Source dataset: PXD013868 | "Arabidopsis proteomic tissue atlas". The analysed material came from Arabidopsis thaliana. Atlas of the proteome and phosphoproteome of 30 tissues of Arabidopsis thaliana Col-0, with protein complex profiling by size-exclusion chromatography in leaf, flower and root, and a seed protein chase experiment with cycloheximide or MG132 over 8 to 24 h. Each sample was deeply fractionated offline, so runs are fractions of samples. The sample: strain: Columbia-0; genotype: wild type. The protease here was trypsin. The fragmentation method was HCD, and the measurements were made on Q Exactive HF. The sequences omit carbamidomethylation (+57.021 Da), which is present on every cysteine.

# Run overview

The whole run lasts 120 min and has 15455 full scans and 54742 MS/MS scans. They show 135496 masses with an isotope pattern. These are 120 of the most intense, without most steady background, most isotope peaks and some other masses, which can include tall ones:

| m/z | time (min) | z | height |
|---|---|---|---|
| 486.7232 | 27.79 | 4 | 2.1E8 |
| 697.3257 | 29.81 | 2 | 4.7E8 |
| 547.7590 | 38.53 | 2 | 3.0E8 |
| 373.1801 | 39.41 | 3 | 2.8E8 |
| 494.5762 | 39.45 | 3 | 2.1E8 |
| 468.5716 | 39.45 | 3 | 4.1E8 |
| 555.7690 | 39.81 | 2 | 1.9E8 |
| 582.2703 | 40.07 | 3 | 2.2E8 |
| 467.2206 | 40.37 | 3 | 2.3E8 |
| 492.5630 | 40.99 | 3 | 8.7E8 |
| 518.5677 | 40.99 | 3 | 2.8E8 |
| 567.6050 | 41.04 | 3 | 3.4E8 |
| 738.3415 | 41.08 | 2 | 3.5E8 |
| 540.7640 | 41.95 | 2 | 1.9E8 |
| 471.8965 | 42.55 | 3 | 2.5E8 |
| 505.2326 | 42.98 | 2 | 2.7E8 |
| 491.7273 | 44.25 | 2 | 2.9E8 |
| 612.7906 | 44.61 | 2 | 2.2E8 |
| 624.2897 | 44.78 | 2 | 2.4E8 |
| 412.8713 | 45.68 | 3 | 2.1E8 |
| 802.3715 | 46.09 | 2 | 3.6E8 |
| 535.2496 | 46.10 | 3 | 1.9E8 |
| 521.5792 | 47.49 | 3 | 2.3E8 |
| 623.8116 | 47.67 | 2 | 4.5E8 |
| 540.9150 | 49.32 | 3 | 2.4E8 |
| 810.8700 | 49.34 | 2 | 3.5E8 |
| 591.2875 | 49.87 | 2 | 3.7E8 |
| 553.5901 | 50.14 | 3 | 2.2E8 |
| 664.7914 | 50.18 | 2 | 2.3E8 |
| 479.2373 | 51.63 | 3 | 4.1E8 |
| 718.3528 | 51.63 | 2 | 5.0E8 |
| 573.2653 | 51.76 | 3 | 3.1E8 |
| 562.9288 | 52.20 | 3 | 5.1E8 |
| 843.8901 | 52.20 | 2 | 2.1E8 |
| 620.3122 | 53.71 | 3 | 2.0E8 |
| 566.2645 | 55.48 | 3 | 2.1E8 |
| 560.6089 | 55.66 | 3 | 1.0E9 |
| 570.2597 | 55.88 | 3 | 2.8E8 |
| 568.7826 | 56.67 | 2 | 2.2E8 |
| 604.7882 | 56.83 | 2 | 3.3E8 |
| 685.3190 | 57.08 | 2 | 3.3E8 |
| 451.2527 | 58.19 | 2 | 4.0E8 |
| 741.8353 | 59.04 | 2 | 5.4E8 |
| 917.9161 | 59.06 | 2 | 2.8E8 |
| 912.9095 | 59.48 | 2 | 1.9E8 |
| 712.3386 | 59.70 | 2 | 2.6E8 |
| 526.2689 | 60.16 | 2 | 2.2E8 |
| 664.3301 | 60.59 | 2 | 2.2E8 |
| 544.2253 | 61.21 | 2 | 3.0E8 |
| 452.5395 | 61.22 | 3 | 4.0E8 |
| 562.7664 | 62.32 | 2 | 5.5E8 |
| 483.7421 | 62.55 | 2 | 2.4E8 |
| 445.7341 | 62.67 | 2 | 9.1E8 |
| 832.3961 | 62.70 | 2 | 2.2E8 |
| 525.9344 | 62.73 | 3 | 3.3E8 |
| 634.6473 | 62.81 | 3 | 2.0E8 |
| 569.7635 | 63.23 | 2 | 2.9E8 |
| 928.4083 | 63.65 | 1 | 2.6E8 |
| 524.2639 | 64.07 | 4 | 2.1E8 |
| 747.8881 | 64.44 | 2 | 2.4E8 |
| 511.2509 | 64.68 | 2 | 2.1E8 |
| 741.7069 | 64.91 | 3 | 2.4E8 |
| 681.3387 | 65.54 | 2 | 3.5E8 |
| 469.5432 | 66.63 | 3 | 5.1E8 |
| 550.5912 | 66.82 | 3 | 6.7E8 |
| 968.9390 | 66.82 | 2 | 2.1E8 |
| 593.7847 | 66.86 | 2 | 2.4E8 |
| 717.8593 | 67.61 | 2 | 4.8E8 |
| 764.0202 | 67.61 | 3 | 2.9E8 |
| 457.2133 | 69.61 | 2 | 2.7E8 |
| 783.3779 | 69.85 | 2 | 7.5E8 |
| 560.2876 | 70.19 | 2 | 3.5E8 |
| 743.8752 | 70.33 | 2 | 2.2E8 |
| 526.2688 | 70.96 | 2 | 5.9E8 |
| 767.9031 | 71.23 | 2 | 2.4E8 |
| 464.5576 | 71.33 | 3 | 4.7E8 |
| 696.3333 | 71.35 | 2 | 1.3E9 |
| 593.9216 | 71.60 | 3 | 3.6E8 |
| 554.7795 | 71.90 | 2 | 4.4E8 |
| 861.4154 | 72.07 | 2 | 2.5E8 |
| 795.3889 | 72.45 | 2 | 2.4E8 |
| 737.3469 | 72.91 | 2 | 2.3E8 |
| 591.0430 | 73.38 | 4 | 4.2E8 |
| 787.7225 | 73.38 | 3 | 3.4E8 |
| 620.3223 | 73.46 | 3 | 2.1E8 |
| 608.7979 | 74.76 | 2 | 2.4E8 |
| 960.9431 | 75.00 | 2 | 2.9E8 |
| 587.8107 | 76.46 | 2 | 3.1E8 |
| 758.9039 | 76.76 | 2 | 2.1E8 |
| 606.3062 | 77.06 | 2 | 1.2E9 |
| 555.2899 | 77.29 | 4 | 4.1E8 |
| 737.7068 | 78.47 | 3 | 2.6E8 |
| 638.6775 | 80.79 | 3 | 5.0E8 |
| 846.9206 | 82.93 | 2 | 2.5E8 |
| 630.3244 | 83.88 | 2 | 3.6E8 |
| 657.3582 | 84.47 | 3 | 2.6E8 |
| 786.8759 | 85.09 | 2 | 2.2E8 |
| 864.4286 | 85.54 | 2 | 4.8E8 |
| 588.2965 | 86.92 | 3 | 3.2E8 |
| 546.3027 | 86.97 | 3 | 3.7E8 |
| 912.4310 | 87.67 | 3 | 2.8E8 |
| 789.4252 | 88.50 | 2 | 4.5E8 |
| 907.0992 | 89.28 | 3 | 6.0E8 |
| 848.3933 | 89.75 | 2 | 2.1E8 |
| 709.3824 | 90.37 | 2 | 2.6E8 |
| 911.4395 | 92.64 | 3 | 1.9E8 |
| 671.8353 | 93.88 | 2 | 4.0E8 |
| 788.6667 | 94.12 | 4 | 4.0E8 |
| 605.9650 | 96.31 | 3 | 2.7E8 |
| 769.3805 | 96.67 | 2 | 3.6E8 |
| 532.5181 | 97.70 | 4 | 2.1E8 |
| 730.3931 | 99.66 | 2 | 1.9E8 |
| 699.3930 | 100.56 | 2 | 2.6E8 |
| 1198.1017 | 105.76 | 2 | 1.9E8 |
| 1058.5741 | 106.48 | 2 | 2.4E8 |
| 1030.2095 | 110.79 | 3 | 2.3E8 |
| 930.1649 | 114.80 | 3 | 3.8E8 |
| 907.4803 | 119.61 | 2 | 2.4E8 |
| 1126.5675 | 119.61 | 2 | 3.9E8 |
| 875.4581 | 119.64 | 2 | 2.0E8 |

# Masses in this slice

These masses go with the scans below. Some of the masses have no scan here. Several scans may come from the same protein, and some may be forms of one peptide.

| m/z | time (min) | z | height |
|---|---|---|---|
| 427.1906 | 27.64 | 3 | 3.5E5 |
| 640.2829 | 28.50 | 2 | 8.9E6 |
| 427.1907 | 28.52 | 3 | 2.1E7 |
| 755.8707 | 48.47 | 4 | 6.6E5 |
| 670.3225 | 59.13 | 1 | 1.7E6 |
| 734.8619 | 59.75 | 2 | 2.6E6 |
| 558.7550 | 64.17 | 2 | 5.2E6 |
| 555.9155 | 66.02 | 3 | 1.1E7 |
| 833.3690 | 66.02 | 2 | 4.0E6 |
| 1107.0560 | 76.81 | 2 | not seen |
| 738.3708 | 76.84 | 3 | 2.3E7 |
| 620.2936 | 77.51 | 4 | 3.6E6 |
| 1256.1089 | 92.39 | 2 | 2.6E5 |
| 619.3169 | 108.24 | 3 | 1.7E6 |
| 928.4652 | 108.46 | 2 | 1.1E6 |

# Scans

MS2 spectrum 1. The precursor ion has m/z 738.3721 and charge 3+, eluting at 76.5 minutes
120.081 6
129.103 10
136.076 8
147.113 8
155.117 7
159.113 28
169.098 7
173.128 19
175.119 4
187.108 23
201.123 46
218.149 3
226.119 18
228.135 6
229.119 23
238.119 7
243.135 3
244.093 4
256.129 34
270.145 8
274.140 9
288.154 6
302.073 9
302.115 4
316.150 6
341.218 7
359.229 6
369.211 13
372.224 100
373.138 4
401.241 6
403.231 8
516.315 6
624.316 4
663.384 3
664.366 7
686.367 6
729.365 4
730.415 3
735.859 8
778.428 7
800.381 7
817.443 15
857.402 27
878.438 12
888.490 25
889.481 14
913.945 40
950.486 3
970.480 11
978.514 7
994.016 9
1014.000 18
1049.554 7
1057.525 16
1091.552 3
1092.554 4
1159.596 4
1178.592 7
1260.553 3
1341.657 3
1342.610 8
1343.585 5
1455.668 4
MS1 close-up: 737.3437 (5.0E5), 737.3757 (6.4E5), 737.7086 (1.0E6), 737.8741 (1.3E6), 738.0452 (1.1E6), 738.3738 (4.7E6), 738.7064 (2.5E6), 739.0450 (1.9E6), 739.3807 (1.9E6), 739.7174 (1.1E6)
First choice: VSSILNEEYEASKDYIPQK
Match confidence: 0.99
Peak identities:
120.081 6 ?
129.103 10 y1-H2O
136.076 8 Y immonium
147.113 8 y1
155.117 7 ?
159.113 28 a2
169.098 7 b2-H2O
173.128 19 int. SI-CO
175.119 4 ?
187.108 23 b2
201.123 46 int. SI
218.149 3 ?
226.119 18 int. PQ
228.135 6 int. LN
229.119 23 ?
238.119 7 ?
243.135 3 ?
244.093 4 int. NE
256.129 34 b3-H2O
270.145 8 int. SSI-H2O
274.140 9 b3
288.154 6 int. SSI
302.073 9 ?
302.115 4 ?
316.150 6 ?
341.218 7 int. ILN
359.229 6 ?
369.211 13 b4-H2O
372.224 100 y3
373.138 4 int. NEE
401.241 6 int. SSIL
403.231 8 ?
516.315 6 ?
624.316 4 ?
663.384 3 ?
664.366 7 ?
686.367 6 ?
729.365 4 ?
730.415 3 ?
735.859 8 y12^2+
778.428 7 ?
800.381 7 y13^2+
817.443 15 ?
857.402 27 y14^2+
878.438 12 ?
888.490 25 ?
889.481 14 ?
913.945 40 y15^2+
950.486 3 ?
970.480 11 y16^2+
978.514 7 y8
994.016 9 ?
1014.000 18 y17^2+
1049.554 7 y9
1057.525 16 y18^2+
1091.552 3 ?
1092.554 4 ?
1159.596 4 ?
1178.592 7 y10
1260.553 3 ?
1341.657 3 y11
1342.610 8 ?
1343.585 5 ?
1455.668 4 ?

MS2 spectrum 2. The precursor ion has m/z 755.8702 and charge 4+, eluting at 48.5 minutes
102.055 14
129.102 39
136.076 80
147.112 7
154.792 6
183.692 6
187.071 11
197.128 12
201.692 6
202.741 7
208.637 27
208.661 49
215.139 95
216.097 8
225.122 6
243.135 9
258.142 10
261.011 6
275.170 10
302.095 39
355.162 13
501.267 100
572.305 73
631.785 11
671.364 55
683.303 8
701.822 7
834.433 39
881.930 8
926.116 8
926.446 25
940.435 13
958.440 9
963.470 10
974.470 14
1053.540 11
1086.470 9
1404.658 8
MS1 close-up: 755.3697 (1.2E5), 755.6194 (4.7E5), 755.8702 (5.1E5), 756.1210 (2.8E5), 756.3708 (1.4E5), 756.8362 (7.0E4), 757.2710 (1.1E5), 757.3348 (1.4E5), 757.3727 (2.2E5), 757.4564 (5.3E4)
First choice: EISQNEKELGEASAKPSEQEYVAPEQK via the M+2 peak
Match confidence: 0.90
Peak identities:
102.055 14 a1
129.102 39 y1-H2O
136.076 80 Y immonium
147.112 7 y1
154.792 6 ?
183.692 6 ?
187.071 11 int. GE
197.128 12 ?
201.692 6 ?
202.741 7 ?
208.637 27 ?
208.661 49 ?
215.139 95 a2
216.097 8 int. SQ
225.122 6 b2-H2O
243.135 9 b2
258.142 10 y2-NH3
261.011 6 ?
275.170 10 y2
302.095 39 ?
355.162 13 int. PEQ
501.267 100 y4
572.305 73 y5
631.785 11 ?
671.364 55 y6
683.303 8 b6-H2O
701.822 7 ?
834.433 39 y7
881.930 8 ?
926.116 8 y25^3+
926.446 25 y25^3+ isotope
940.435 13 b8-H2O
958.440 9 b8
963.470 10 y8
974.470 14 y18^2+
1053.540 11 b9-H2O
1086.470 9 ?
1404.658 8 y12

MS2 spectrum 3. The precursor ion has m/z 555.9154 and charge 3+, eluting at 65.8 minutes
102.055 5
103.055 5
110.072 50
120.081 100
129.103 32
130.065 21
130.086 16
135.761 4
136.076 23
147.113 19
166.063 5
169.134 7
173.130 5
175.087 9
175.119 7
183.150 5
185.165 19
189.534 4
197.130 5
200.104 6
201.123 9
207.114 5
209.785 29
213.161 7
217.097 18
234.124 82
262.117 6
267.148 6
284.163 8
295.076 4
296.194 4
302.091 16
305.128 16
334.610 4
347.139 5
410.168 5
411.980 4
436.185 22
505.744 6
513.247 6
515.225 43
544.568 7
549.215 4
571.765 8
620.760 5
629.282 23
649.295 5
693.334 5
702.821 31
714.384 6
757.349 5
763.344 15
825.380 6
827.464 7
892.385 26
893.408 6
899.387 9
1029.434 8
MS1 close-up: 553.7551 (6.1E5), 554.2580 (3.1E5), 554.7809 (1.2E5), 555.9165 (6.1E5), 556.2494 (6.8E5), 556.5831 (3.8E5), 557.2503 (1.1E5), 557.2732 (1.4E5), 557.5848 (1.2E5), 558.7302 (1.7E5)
First choice: NFFDIHENNVCEK
Match confidence: 0.99
Peak identities:
102.055 5 E immonium
103.055 5 ?
110.072 50 H immonium
120.081 100 F immonium
129.103 32 y1-H2O
130.065 21 ?
130.086 16 y1-NH3
135.761 4 ?
136.076 23 ?
147.113 19 y1
166.063 5 ?
169.134 7 ?
173.130 5 ?
175.087 9 ?
175.119 7 ?
183.150 5 ?
185.165 19 ?
189.534 4 ?
197.130 5 ?
200.104 6 ?
201.123 9 ?
207.114 5 ?
209.785 29 ?
213.161 7 ?
217.097 18 ?
234.124 82 a2
262.117 6 b2
267.148 6 ?
284.163 8 ?
295.076 4 ?
296.194 4 ?
302.091 16 ?
305.128 16 ?
334.610 4 ?
347.139 5 ?
410.168 5 int. FFD
411.980 4 ?
436.185 22 y3
505.744 6 ?
513.247 6 int. FDIH
515.225 43 y8^2+
544.568 7 ?
549.215 4 ?
571.765 8 y9^2+
620.760 5 y10-NH3^2+
629.282 23 y10^2+
649.295 5 y5
693.334 5 ?
702.821 31 y11^2+
714.384 6 ?
757.349 5 ?
763.344 15 y6
825.380 6 ?
827.464 7 ?
892.385 26 y7
893.408 6 ?
899.387 9 ?
1029.434 8 y8

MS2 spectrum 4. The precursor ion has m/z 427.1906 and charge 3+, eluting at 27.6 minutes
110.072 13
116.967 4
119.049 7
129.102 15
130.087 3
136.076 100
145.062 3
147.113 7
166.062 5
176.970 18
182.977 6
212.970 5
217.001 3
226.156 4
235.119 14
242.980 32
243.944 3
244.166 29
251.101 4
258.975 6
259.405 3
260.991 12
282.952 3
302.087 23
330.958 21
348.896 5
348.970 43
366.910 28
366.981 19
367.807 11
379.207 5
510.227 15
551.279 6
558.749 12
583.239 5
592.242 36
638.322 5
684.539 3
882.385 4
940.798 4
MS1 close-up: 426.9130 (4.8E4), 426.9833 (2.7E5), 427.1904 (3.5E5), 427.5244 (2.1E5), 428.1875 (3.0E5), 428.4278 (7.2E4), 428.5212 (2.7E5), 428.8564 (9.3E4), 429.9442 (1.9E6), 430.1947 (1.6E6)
First choice: YPHEDSGSYPK
Match confidence: 0.99
Peak identities:
110.072 13 H immonium
116.967 4 ?
119.049 7 ?
129.102 15 y1-H2O
130.087 3 y1-NH3
136.076 100 Y immonium
145.062 3 ?
147.113 7 y1
166.062 5 ?
176.970 18 ?
182.977 6 ?
212.970 5 ?
217.001 3 ?
226.156 4 y2-H2O
235.119 14 ?
242.980 32 ?
243.944 3 ?
244.166 29 y2
251.101 4 ?
258.975 6 ?
259.405 3 ?
260.991 12 ?
282.952 3 ?
302.087 23 ?
330.958 21 ?
348.896 5 ?
348.970 43 ?
366.910 28 ?
366.981 19 ?
367.807 11 ?
379.207 5 ?
510.227 15 y9^2+
551.279 6 y5
558.749 12 y10^2+
583.239 5 ?
592.242 36 ?
638.322 5 y6
684.539 3 ?
882.385 4 y8
940.798 4 ?

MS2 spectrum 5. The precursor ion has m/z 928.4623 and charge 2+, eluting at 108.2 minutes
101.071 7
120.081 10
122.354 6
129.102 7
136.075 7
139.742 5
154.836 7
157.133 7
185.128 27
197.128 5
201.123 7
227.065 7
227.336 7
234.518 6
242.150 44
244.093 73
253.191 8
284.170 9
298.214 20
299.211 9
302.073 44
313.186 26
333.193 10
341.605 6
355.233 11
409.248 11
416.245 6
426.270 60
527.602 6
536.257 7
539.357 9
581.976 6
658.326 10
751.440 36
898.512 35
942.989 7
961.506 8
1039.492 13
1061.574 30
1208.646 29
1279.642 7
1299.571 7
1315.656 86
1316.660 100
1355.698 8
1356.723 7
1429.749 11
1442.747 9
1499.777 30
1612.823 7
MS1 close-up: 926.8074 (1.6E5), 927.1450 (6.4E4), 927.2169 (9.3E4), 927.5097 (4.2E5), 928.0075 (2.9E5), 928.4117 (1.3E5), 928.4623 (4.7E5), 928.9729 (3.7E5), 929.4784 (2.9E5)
First choice: DQIGSFFYFPSLAVHK
Match confidence: 0.90
Peak identities:
101.071 7 Q immonium
120.081 10 F immonium
122.354 6 ?
129.102 7 y1-H2O
136.075 7 Y immonium
139.742 5 ?
154.836 7 ?
157.133 7 ?
185.128 27 ?
197.128 5 ?
201.123 7 ?
227.065 7 b2-NH3
227.336 7 ?
234.518 6 ?
242.150 44 ?
244.093 73 b2
253.191 8 ?
284.170 9 y2
298.214 20 ?
299.211 9 ?
302.073 44 ?
313.186 26 ?
333.193 10 ?
341.605 6 ?
355.233 11 ?
409.248 11 ?
416.245 6 ?
426.270 60 ?
527.602 6 ?
536.257 7 ?
539.357 9 ?
581.976 6 ?
658.326 10 ?
751.440 36 y7
898.512 35 y8
942.989 7 ?
961.506 8 ?
1039.492 13 ?
1061.574 30 y9
1208.646 29 y10
1279.642 7 ?
1299.571 7 ?
1315.656 86 ?
1316.660 100 ?
1355.698 8 y11
1356.723 7 ?
1429.749 11 ?
1442.747 9 y12
1499.777 30 y13
1612.823 7 y14

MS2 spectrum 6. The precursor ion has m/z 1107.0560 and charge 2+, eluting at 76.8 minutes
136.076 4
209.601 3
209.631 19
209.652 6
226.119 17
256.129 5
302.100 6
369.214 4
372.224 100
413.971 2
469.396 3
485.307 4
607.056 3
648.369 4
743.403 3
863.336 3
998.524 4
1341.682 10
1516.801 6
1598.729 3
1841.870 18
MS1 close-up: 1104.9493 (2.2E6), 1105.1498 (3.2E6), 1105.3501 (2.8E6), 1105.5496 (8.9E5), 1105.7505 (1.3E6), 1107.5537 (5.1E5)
First choice: VSSILNEEYEASKDYIPQK
Match confidence: 0.90
Peak identities:
136.076 4 Y immonium
209.601 3 ?
209.631 19 ?
209.652 6 ?
226.119 17 int. PQ
256.129 5 b3-H2O
302.100 6 ?
369.214 4 b4-H2O
372.224 100 y3
413.971 2 ?
469.396 3 ?
485.307 4 y4
607.056 3 ?
648.369 4 y5
743.403 3 b7
863.336 3 ?
998.524 4 ?
1341.682 10 y11
1516.801 6 ?
1598.729 3 ?
1841.870 18 b16

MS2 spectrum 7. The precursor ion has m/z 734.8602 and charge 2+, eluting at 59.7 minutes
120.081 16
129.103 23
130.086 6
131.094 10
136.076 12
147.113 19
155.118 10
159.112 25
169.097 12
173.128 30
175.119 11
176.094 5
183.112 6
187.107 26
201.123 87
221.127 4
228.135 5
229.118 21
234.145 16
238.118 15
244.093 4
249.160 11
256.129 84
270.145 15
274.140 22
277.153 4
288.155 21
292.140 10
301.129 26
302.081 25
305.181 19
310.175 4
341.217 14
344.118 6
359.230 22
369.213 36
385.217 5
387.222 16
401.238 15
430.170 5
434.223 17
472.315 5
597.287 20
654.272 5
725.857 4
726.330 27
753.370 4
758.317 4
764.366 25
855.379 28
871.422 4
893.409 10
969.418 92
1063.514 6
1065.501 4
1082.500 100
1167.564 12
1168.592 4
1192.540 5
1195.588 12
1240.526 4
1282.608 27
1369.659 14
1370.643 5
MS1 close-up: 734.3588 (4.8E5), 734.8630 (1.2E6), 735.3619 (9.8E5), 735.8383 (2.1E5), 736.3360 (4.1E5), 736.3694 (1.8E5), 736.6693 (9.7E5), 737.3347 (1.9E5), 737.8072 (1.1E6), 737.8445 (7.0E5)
Relative to scan 1, this peptide measures about 744.39 Da lighter. Shared peaks include that scan's b2, b3 and y1.
First choice: VSSILNEEYEASK
Match confidence: 0.99
Peak identities:
120.081 16 ?
129.103 23 y1-H2O
130.086 6 y1-NH3
131.094 10 ?
136.076 12 Y immonium
147.113 19 y1
155.118 10 ?
159.112 25 a2
169.097 12 b2-H2O
173.128 30 int. SI-CO
175.119 11 ?
176.094 5 ?
183.112 6 int. SI-H2O
187.107 26 b2
201.123 87 int. SI
221.127 4 ?
228.135 5 int. LN
229.118 21 ?
234.145 16 y2
238.118 15 ?
244.093 4 int. NE
249.160 11 ?
256.129 84 b3-H2O
270.145 15 ?
274.140 22 b3
277.153 4 ?
288.155 21 y3-NH3
292.140 10 ?
301.129 26 ?
302.081 25 ?
305.181 19 y3
310.175 4 ?
341.217 14 int. ILN
344.118 6 ?
359.230 22 a4
369.213 36 b4-H2O
385.217 5 ?
387.222 16 b4
401.238 15 int. SSIL
430.170 5 ?
434.223 17 y4
472.315 5 ?
597.287 20 y5
654.272 5 ?
725.857 4 prec-H2O^2+
726.330 27 y6
753.370 4 ?
758.317 4 ?
764.366 25 ?
855.379 28 y7
871.422 4 ?
893.409 10 ?
969.418 92 y8
1063.514 6 ?
1065.501 4 ?
1082.500 100 y9
1167.564 12 ?
1168.592 4 ?
1192.540 5 ?
1195.588 12 y10
1240.526 4 ?
1282.608 27 y11
1369.659 14 y12
1370.643 5 ?

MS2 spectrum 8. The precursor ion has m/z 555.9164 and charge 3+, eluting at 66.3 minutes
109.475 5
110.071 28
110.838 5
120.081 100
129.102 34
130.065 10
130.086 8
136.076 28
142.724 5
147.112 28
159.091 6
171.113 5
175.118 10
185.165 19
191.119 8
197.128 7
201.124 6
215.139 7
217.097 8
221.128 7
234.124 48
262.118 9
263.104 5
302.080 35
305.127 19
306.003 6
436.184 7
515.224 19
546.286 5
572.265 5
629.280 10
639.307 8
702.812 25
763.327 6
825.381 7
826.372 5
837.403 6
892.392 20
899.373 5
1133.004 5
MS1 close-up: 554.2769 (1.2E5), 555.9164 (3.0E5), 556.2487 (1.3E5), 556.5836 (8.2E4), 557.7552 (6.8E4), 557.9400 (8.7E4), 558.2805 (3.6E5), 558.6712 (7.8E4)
Same precursor as scan 3. Recurring here: that scan's b2, y1, y3, y6, y7, y8^2+, y10^2+ and y11^2+.
First choice: NFFDIHENNVCEK
Match confidence: 0.99
Peak identities:
109.475 5 ?
110.071 28 H immonium
110.838 5 ?
120.081 100 F immonium
129.102 34 y1-H2O
130.065 10 ?
130.086 8 y1-NH3
136.076 28 ?
142.724 5 ?
147.112 28 y1
159.091 6 ?
171.113 5 ?
175.118 10 ?
185.165 19 ?
191.119 8 ?
197.128 7 ?
201.124 6 ?
215.139 7 ?
217.097 8 ?
221.128 7 ?
234.124 48 a2
262.118 9 b2
263.104 5 int. FD
302.080 35 ?
305.127 19 ?
306.003 6 ?
436.184 7 y3
515.224 19 y8^2+
546.286 5 ?
572.265 5 ?
629.280 10 y10^2+
639.307 8 ?
702.812 25 y11^2+
763.327 6 y6
825.381 7 ?
826.372 5 ?
837.403 6 ?
892.392 20 y7
899.373 5 ?
1133.004 5 ?

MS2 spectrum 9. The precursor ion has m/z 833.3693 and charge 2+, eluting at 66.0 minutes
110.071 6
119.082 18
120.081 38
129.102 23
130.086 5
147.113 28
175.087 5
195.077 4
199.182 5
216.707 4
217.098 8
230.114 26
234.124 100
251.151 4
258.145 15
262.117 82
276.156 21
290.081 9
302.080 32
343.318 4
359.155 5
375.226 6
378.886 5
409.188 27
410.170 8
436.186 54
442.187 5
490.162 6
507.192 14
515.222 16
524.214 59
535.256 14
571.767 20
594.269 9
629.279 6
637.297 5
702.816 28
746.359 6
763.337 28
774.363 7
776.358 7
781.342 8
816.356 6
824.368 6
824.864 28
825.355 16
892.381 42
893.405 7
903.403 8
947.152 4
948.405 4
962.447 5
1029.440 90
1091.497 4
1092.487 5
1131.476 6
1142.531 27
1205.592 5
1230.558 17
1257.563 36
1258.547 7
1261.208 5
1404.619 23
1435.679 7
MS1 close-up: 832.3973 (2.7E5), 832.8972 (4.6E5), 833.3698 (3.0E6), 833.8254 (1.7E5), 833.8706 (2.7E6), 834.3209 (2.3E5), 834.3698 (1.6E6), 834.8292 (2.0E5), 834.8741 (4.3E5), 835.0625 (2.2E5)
Same neutral mass as scan 3, at another charge and at about the same time. Shared peaks include that scan's y3, y6, y7, y8, y8^2+, y9^2+, y10^2+ and y11^2+.
First choice: NFFDIHENNVCEK
Match confidence: 0.99
Peak identities:
110.071 6 H immonium
119.082 18 ?
120.081 38 F immonium
129.102 23 y1-H2O
130.086 5 y1-NH3
147.113 28 y1
175.087 5 ?
195.077 4 ?
199.182 5 ?
216.707 4 ?
217.098 8 ?
230.114 26 ?
234.124 100 a2
251.151 4 int. IH
258.145 15 y2-H2O
262.117 82 b2
276.156 21 y2
290.081 9 int. CE
302.080 32 ?
343.318 4 ?
359.155 5 ?
375.226 6 ?
378.886 5 ?
409.188 27 b3
410.170 8 int. FFD
436.186 54 y3
442.187 5 ?
490.162 6 ?
507.192 14 b4-NH3
515.222 16 y8^2+
524.214 59 b4
535.256 14 y4
571.767 20 y9^2+
594.269 9 ?
629.279 6 y10^2+
637.297 5 b5
702.816 28 y11^2+
746.359 6 a6
763.337 28 y6
774.363 7 b6
776.358 7 y12^2+
781.342 8 ?
816.356 6 ?
824.368 6 prec-H2O^2+
824.864 28 prec-NH3^2+
825.355 16 ?
892.381 42 y7
893.405 7 ?
903.403 8 b7
947.152 4 ?
948.405 4 ?
962.447 5 ?
1029.440 90 y8
1091.497 4 ?
1092.487 5 ?
1131.476 6 b9
1142.531 27 y9
1205.592 5 ?
1230.558 17 b10
1257.563 36 y10
1258.547 7 ?
1261.208 5 ?
1404.619 23 y11
1435.679 7 ?

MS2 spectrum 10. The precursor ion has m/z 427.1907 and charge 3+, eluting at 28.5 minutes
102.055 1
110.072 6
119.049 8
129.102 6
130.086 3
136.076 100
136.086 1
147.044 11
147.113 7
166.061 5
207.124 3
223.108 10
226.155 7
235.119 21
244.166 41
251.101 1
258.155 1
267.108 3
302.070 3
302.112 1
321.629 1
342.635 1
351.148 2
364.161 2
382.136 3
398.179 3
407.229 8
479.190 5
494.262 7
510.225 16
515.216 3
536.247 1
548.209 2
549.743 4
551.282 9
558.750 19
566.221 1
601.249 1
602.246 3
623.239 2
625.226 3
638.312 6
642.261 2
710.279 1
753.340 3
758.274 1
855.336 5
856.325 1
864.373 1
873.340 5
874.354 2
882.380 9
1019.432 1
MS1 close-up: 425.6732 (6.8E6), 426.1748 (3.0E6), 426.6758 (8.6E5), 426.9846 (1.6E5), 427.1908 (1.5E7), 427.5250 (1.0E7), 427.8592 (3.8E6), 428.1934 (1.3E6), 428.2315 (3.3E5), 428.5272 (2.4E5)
The same precursor as scan 4. Shared peaks include that scan's y1, y2, y5, y6, y8, y9^2+ and y10^2+.
First choice: YPHEDSGSYPK
Match confidence: 0.99
Peak identities:
102.055 1 E immonium
110.072 6 H immonium
119.049 8 ?
129.102 6 y1-H2O
130.086 3 y1-NH3
136.076 100 Y immonium
136.086 1 ?
147.044 11 ?
147.113 7 y1
166.061 5 ?
207.124 3 int. PH-CO
223.108 10 int. SY-CO
226.155 7 y2-H2O
235.119 21 int. PH
244.166 41 y2
251.101 1 int. SY
258.155 1 ?
267.108 3 int. HE
302.070 3 ?
302.112 1 ?
321.629 1 b5^2+
342.635 1 ?
351.148 2 ?
364.161 2 int. PHE
382.136 3 int. HED
398.179 3 b3
407.229 8 y3
479.190 5 int. PHED
494.262 7 y4
510.225 16 y9^2+
515.216 3 ?
536.247 1 ?
548.209 2 ?
549.743 4 y10-H2O^2+
551.282 9 y5
558.750 19 y10^2+
566.221 1 int. PHEDS
601.249 1 ?
602.246 3 ?
623.239 2 int. PHEDSG
625.226 3 ?
638.312 6 y6
642.261 2 ?
710.279 1 ?
753.340 3 y7
758.274 1 ?
855.336 5 b8-H2O
856.325 1 ?
864.373 1 y8-H2O
873.340 5 b8
874.354 2 ?
882.380 9 y8
1019.432 1 y9

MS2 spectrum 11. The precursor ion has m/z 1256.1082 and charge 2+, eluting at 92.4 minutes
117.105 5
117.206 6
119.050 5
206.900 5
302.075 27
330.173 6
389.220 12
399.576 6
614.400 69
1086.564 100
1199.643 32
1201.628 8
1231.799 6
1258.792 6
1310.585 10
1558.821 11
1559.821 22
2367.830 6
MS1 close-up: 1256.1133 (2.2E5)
First choice: FLQMSDDNPYVIPEMDPTLRK via the M+2 peak
Match confidence: 0.90
Peak identities:
117.105 5 ?
117.206 6 ?
119.050 5 ?
206.900 5 ?
302.075 27 ?
330.173 6 ?
389.220 12 b3
399.576 6 ?
614.400 69 y5
1086.564 100 y9
1199.643 32 y10
1201.628 8 ?
1231.799 6 ?
1258.792 6 ?
1310.585 10 b11
1558.821 11 y13
1559.821 22 y13 isotope
2367.830 6 ?

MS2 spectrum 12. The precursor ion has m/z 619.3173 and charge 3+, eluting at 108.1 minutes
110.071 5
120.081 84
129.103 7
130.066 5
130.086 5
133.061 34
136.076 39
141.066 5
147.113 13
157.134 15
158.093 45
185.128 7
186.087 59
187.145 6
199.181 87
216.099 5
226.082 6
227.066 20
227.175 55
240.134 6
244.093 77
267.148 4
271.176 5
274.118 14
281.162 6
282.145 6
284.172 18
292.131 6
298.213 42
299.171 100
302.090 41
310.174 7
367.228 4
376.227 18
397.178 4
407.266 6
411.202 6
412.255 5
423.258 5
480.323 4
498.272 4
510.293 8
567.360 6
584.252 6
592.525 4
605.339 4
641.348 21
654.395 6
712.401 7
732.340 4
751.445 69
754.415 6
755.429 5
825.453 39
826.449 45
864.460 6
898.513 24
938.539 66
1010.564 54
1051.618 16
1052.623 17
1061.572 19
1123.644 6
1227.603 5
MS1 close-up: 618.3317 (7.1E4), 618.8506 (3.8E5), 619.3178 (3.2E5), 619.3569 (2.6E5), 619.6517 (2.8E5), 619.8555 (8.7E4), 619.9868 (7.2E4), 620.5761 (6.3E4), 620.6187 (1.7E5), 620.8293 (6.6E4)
Same neutral mass as scan 5, at another charge and at about the same time. The peaks in common include scan 5's b2, y2, y7, y8 and y9.
First choice: DQIGSFFYFPSLAVHK
Match confidence: 0.99
Peak identities:
110.071 5 H immonium
120.081 84 F immonium
129.103 7 y1-H2O
130.066 5 ?
130.086 5 y1-NH3
133.061 34 ?
136.076 39 Y immonium
141.066 5 ?
147.113 13 y1
157.134 15 ?
158.093 45 ?
185.128 7 ?
186.087 59 ?
187.145 6 ?
199.181 87 ?
216.099 5 a2
226.082 6 b2-H2O
227.066 20 b2-NH3
227.175 55 ?
240.134 6 ?
244.093 77 b2
267.148 4 y2-NH3
271.176 5 ?
274.118 14 int. GSF-H2O
281.162 6 ?
282.145 6 ?
284.172 18 y2
292.131 6 int. GSF
298.213 42 ?
299.171 100 int. QIG
302.090 41 ?
310.174 7 ?
367.228 4 ?
376.227 18 y7^2+
397.178 4 ?
407.266 6 ?
411.202 6 ?
412.255 5 ?
423.258 5 ?
480.323 4 ?
498.272 4 ?
510.293 8 ?
567.360 6 y5
584.252 6 ?
592.525 4 ?
605.339 4 int. PSLAVH
641.348 21 ?
654.395 6 y6
712.401 7 ?
732.340 4 ?
751.445 69 y7
754.415 6 ?
755.429 5 ?
825.453 39 ?
826.449 45 ?
864.460 6 ?
898.513 24 y8
938.539 66 ?
1010.564 54 ?
1051.618 16 ?
1052.623 17 ?
1061.572 19 y9
1123.644 6 ?
1227.603 5 ?

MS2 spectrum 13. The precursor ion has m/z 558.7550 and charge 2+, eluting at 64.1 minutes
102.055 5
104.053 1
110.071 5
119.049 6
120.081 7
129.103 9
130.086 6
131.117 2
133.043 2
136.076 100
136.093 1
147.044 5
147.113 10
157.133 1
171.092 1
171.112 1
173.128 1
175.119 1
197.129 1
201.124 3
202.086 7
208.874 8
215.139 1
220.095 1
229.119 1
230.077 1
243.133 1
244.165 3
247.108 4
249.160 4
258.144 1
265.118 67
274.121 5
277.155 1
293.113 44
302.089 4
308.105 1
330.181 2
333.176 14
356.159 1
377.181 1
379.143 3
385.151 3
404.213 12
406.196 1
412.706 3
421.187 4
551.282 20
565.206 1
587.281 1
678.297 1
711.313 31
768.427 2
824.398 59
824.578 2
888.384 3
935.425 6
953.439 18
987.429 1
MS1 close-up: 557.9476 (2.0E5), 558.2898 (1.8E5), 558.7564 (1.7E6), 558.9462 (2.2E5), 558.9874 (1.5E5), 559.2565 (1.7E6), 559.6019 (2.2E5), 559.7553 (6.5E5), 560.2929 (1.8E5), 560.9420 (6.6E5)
First choice: YELCFAGEK
Match confidence: 0.99
Peak identities:
102.055 5 E immonium
104.053 1 ?
110.071 5 ?
119.049 6 ?
120.081 7 F immonium
129.103 9 y1-H2O
130.086 6 y1-NH3
131.117 2 ?
133.043 2 C(cam) immonium
136.076 100 Y immonium
136.093 1 ?
147.044 5 ?
147.113 10 y1
157.133 1 ?
171.092 1 ?
171.112 1 ?
173.128 1 ?
175.119 1 ?
197.129 1 ?
201.124 3 ?
202.086 7 ?
208.874 8 ?
215.139 1 int. EL-CO
220.095 1 ?
229.119 1 ?
230.077 1 ?
243.133 1 int. EL
244.165 3 ?
247.108 4 ?
249.160 4 ?
258.144 1 y2-H2O
265.118 67 a2
274.121 5 int. LC
277.155 1 ?
293.113 44 b2
302.089 4 ?
308.105 1 int. CF
330.181 2 ?
333.176 14 y3
356.159 1 y6^2+
377.181 1 ?
379.143 3 int. CFA
385.151 3 ?
404.213 12 y4
406.196 1 b3
412.706 3 y7^2+
421.187 4 int. LCF
551.282 20 y5
565.206 1 ?
587.281 1 ?
678.297 1 ?
711.313 31 y6
768.427 2 ?
824.398 59 y7
824.578 2 ?
888.384 3 ?
935.425 6 y8-H2O
953.439 18 y8
987.429 1 ?

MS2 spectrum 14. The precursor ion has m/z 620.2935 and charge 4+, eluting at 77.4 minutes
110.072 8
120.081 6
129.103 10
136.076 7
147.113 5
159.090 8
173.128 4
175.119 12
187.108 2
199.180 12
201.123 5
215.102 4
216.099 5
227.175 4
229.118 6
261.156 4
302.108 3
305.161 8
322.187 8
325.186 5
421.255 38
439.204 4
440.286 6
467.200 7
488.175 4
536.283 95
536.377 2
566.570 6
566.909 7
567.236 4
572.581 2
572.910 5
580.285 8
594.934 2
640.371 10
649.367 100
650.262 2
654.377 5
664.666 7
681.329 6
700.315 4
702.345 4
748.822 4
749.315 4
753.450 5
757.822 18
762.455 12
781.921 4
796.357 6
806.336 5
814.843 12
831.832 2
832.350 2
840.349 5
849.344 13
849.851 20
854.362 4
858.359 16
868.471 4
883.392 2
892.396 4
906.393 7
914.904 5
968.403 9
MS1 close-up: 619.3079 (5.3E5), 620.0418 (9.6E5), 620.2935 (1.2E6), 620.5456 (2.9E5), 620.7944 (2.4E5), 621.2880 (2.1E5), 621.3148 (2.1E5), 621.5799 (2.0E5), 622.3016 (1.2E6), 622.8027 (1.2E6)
First choice: SQNHLTN[Deamidated]GDKTDSDNSLIDVFR via the M+1 peak
Match confidence: 0.90
Peak identities:
110.072 8 H immonium
120.081 6 F immonium
129.103 10 ?
136.076 7 ?
147.113 5 ?
159.090 8 ?
173.128 4 int. SL-CO
175.119 12 y1
187.108 2 int. DV-CO
199.180 12 int. LI-CO
201.123 5 int. SL
215.102 4 int. DV
216.099 5 b2
227.175 4 int. LI
229.118 6 int. ID
261.156 4 ?
302.108 3 ?
305.161 8 y2-NH3
322.187 8 y2
325.186 5 y5^2+
421.255 38 y3
439.204 4 a4
440.286 6 ?
467.200 7 b4
488.175 4 ?
536.283 95 y4
536.377 2 ?
566.570 6 ?
566.909 7 ?
567.236 4 ?
572.581 2 b16^3+
572.910 5 b16^3+ isotope
580.285 8 b5
594.934 2 ?
640.371 10 ?
649.367 100 y5
650.262 2 ?
654.377 5 ?
664.666 7 ?
681.329 6 b6
700.315 4 b13^2+
702.345 4 ?
748.822 4 b14-H2O^2+
749.315 4 b14-NH3^2+
753.450 5 ?
757.822 18 b14^2+
762.455 12 y6
781.921 4 ?
796.357 6 b7
806.336 5 b15-NH3^2+
814.843 12 b15^2+
831.832 2 ?
832.350 2 ?
840.349 5 ?
849.344 13 b16-H2O^2+
849.851 20 b16-NH3^2+
854.362 4 ?
858.359 16 b16^2+
868.471 4 ?
883.392 2 ?
892.396 4 ?
906.393 7 b17-NH3^2+
914.904 5 b17^2+
968.403 9 b9

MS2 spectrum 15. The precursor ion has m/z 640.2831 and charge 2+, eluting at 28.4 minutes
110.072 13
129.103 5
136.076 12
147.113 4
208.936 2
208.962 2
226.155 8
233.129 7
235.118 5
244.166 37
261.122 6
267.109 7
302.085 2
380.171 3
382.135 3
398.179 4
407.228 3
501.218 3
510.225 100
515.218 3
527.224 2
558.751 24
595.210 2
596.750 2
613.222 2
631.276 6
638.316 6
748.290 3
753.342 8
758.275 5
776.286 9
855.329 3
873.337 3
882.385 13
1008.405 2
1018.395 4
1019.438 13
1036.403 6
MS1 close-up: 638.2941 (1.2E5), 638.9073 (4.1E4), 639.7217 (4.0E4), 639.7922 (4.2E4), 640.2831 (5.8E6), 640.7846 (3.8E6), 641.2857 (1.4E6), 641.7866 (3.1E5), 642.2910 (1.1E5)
Same neutral mass as scan 10, in a different charge state and at about the same time. Shared peaks include that scan's y2, y3, y6, y7, y8, y9, y9^2+ and y10^2+.
First choice: YPHEDSGSYPK
Match confidence: 0.99
Peak identities:
110.072 13 H immonium
129.103 5 y1-H2O
136.076 12 Y immonium
147.113 4 y1
208.936 2 ?
208.962 2 ?
226.155 8 y2-H2O
233.129 7 a2
235.118 5 int. PH
244.166 37 y2
261.122 6 b2
267.109 7 int. HE
302.085 2 ?
380.171 3 b3-H2O
382.135 3 int. HED
398.179 4 b3
407.228 3 y3
501.218 3 y9-H2O^2+
510.225 100 y9^2+
515.218 3 ?
527.224 2 b4
558.751 24 y10^2+
595.210 2 ?
596.750 2 ?
613.222 2 ?
631.276 6 prec-H2O^2+
638.316 6 y6
748.290 3 ?
753.342 8 y7
758.275 5 ?
776.286 9 ?
855.329 3 b8-H2O
873.337 3 b8
882.385 13 y8
1008.405 2 a9
1018.395 4 b9-H2O
1019.438 13 y9
1036.403 6 b9

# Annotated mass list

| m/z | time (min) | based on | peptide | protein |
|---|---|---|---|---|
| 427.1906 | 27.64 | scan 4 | YPHEDSGSYPK | hypothetical protein (A0A7G2F6T4) |
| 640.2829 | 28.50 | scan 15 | YPHEDSGSYPK | hypothetical protein (A0A7G2F6T4) |
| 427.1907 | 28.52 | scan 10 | YPHEDSGSYPK | hypothetical protein (A0A7G2F6T4) |
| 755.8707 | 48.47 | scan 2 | EISQNEKELGEASAKPSEQEYVAPEQK via the M+2 peak | hypothetical protein (A0A7G2F6T4) |
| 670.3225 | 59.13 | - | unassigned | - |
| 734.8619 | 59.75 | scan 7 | VSSILNEEYEASK | 2-oxoglutarate dehydrogenase, mitochondrial (A0A7G2FPY4) |
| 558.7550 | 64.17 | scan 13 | YELCFAGEK | hypothetical protein (A0A7G2F6T4) |
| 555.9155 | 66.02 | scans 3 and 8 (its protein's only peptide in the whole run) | NFFDIHENNVCEK | At1g53460/T3F20_21 (Q9LPG2) (rests on one peptide) |
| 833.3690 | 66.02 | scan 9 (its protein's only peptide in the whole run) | NFFDIHENNVCEK | At1g53460/T3F20_21 (Q9LPG2) (rests on one peptide) |
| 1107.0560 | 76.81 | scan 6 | VSSILNEEYEASKDYIPQK | 2-oxoglutarate dehydrogenase, mitochondrial (A0A7G2FPY4) |
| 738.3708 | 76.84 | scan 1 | VSSILNEEYEASKDYIPQK | 2-oxoglutarate dehydrogenase, mitochondrial (A0A7G2FPY4) |
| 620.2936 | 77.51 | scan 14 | SQNHLTN[Deamidated]GDKTDSDNSLIDVFR via the M+1 peak | hypothetical protein (A0A7G2F6T4) |
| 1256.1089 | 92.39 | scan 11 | FLQMSDDNPYVIPEMDPTLRK via the M+2 peak | 2-oxoglutarate dehydrogenase, mitochondrial (A0A7G2FPY4) |
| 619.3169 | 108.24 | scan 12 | DQIGSFFYFPSLAVHK | hypothetical protein (A0A7G2FAW2) |
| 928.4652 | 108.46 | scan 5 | DQIGSFFYFPSLAVHK | hypothetical protein (A0A7G2FAW2) |

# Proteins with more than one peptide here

- Scans 1, 6, 7 and 11: 3 peptides of 2-oxoglutarate dehydrogenase, mitochondrial (AT9943_LOCUS23167, A0A7G2FPY4). These scans cover residues 554-572 and 787-807 of its 1497 residues.
- Scans 2, 4, 10, 13, 14 and 15: 4 peptides of hypothetical protein (AT9943_LOCUS18664, A0A7G2F6T4). These scans cover residues 25-35, 436-462, 801-809 and 835-856 of its 966 residues.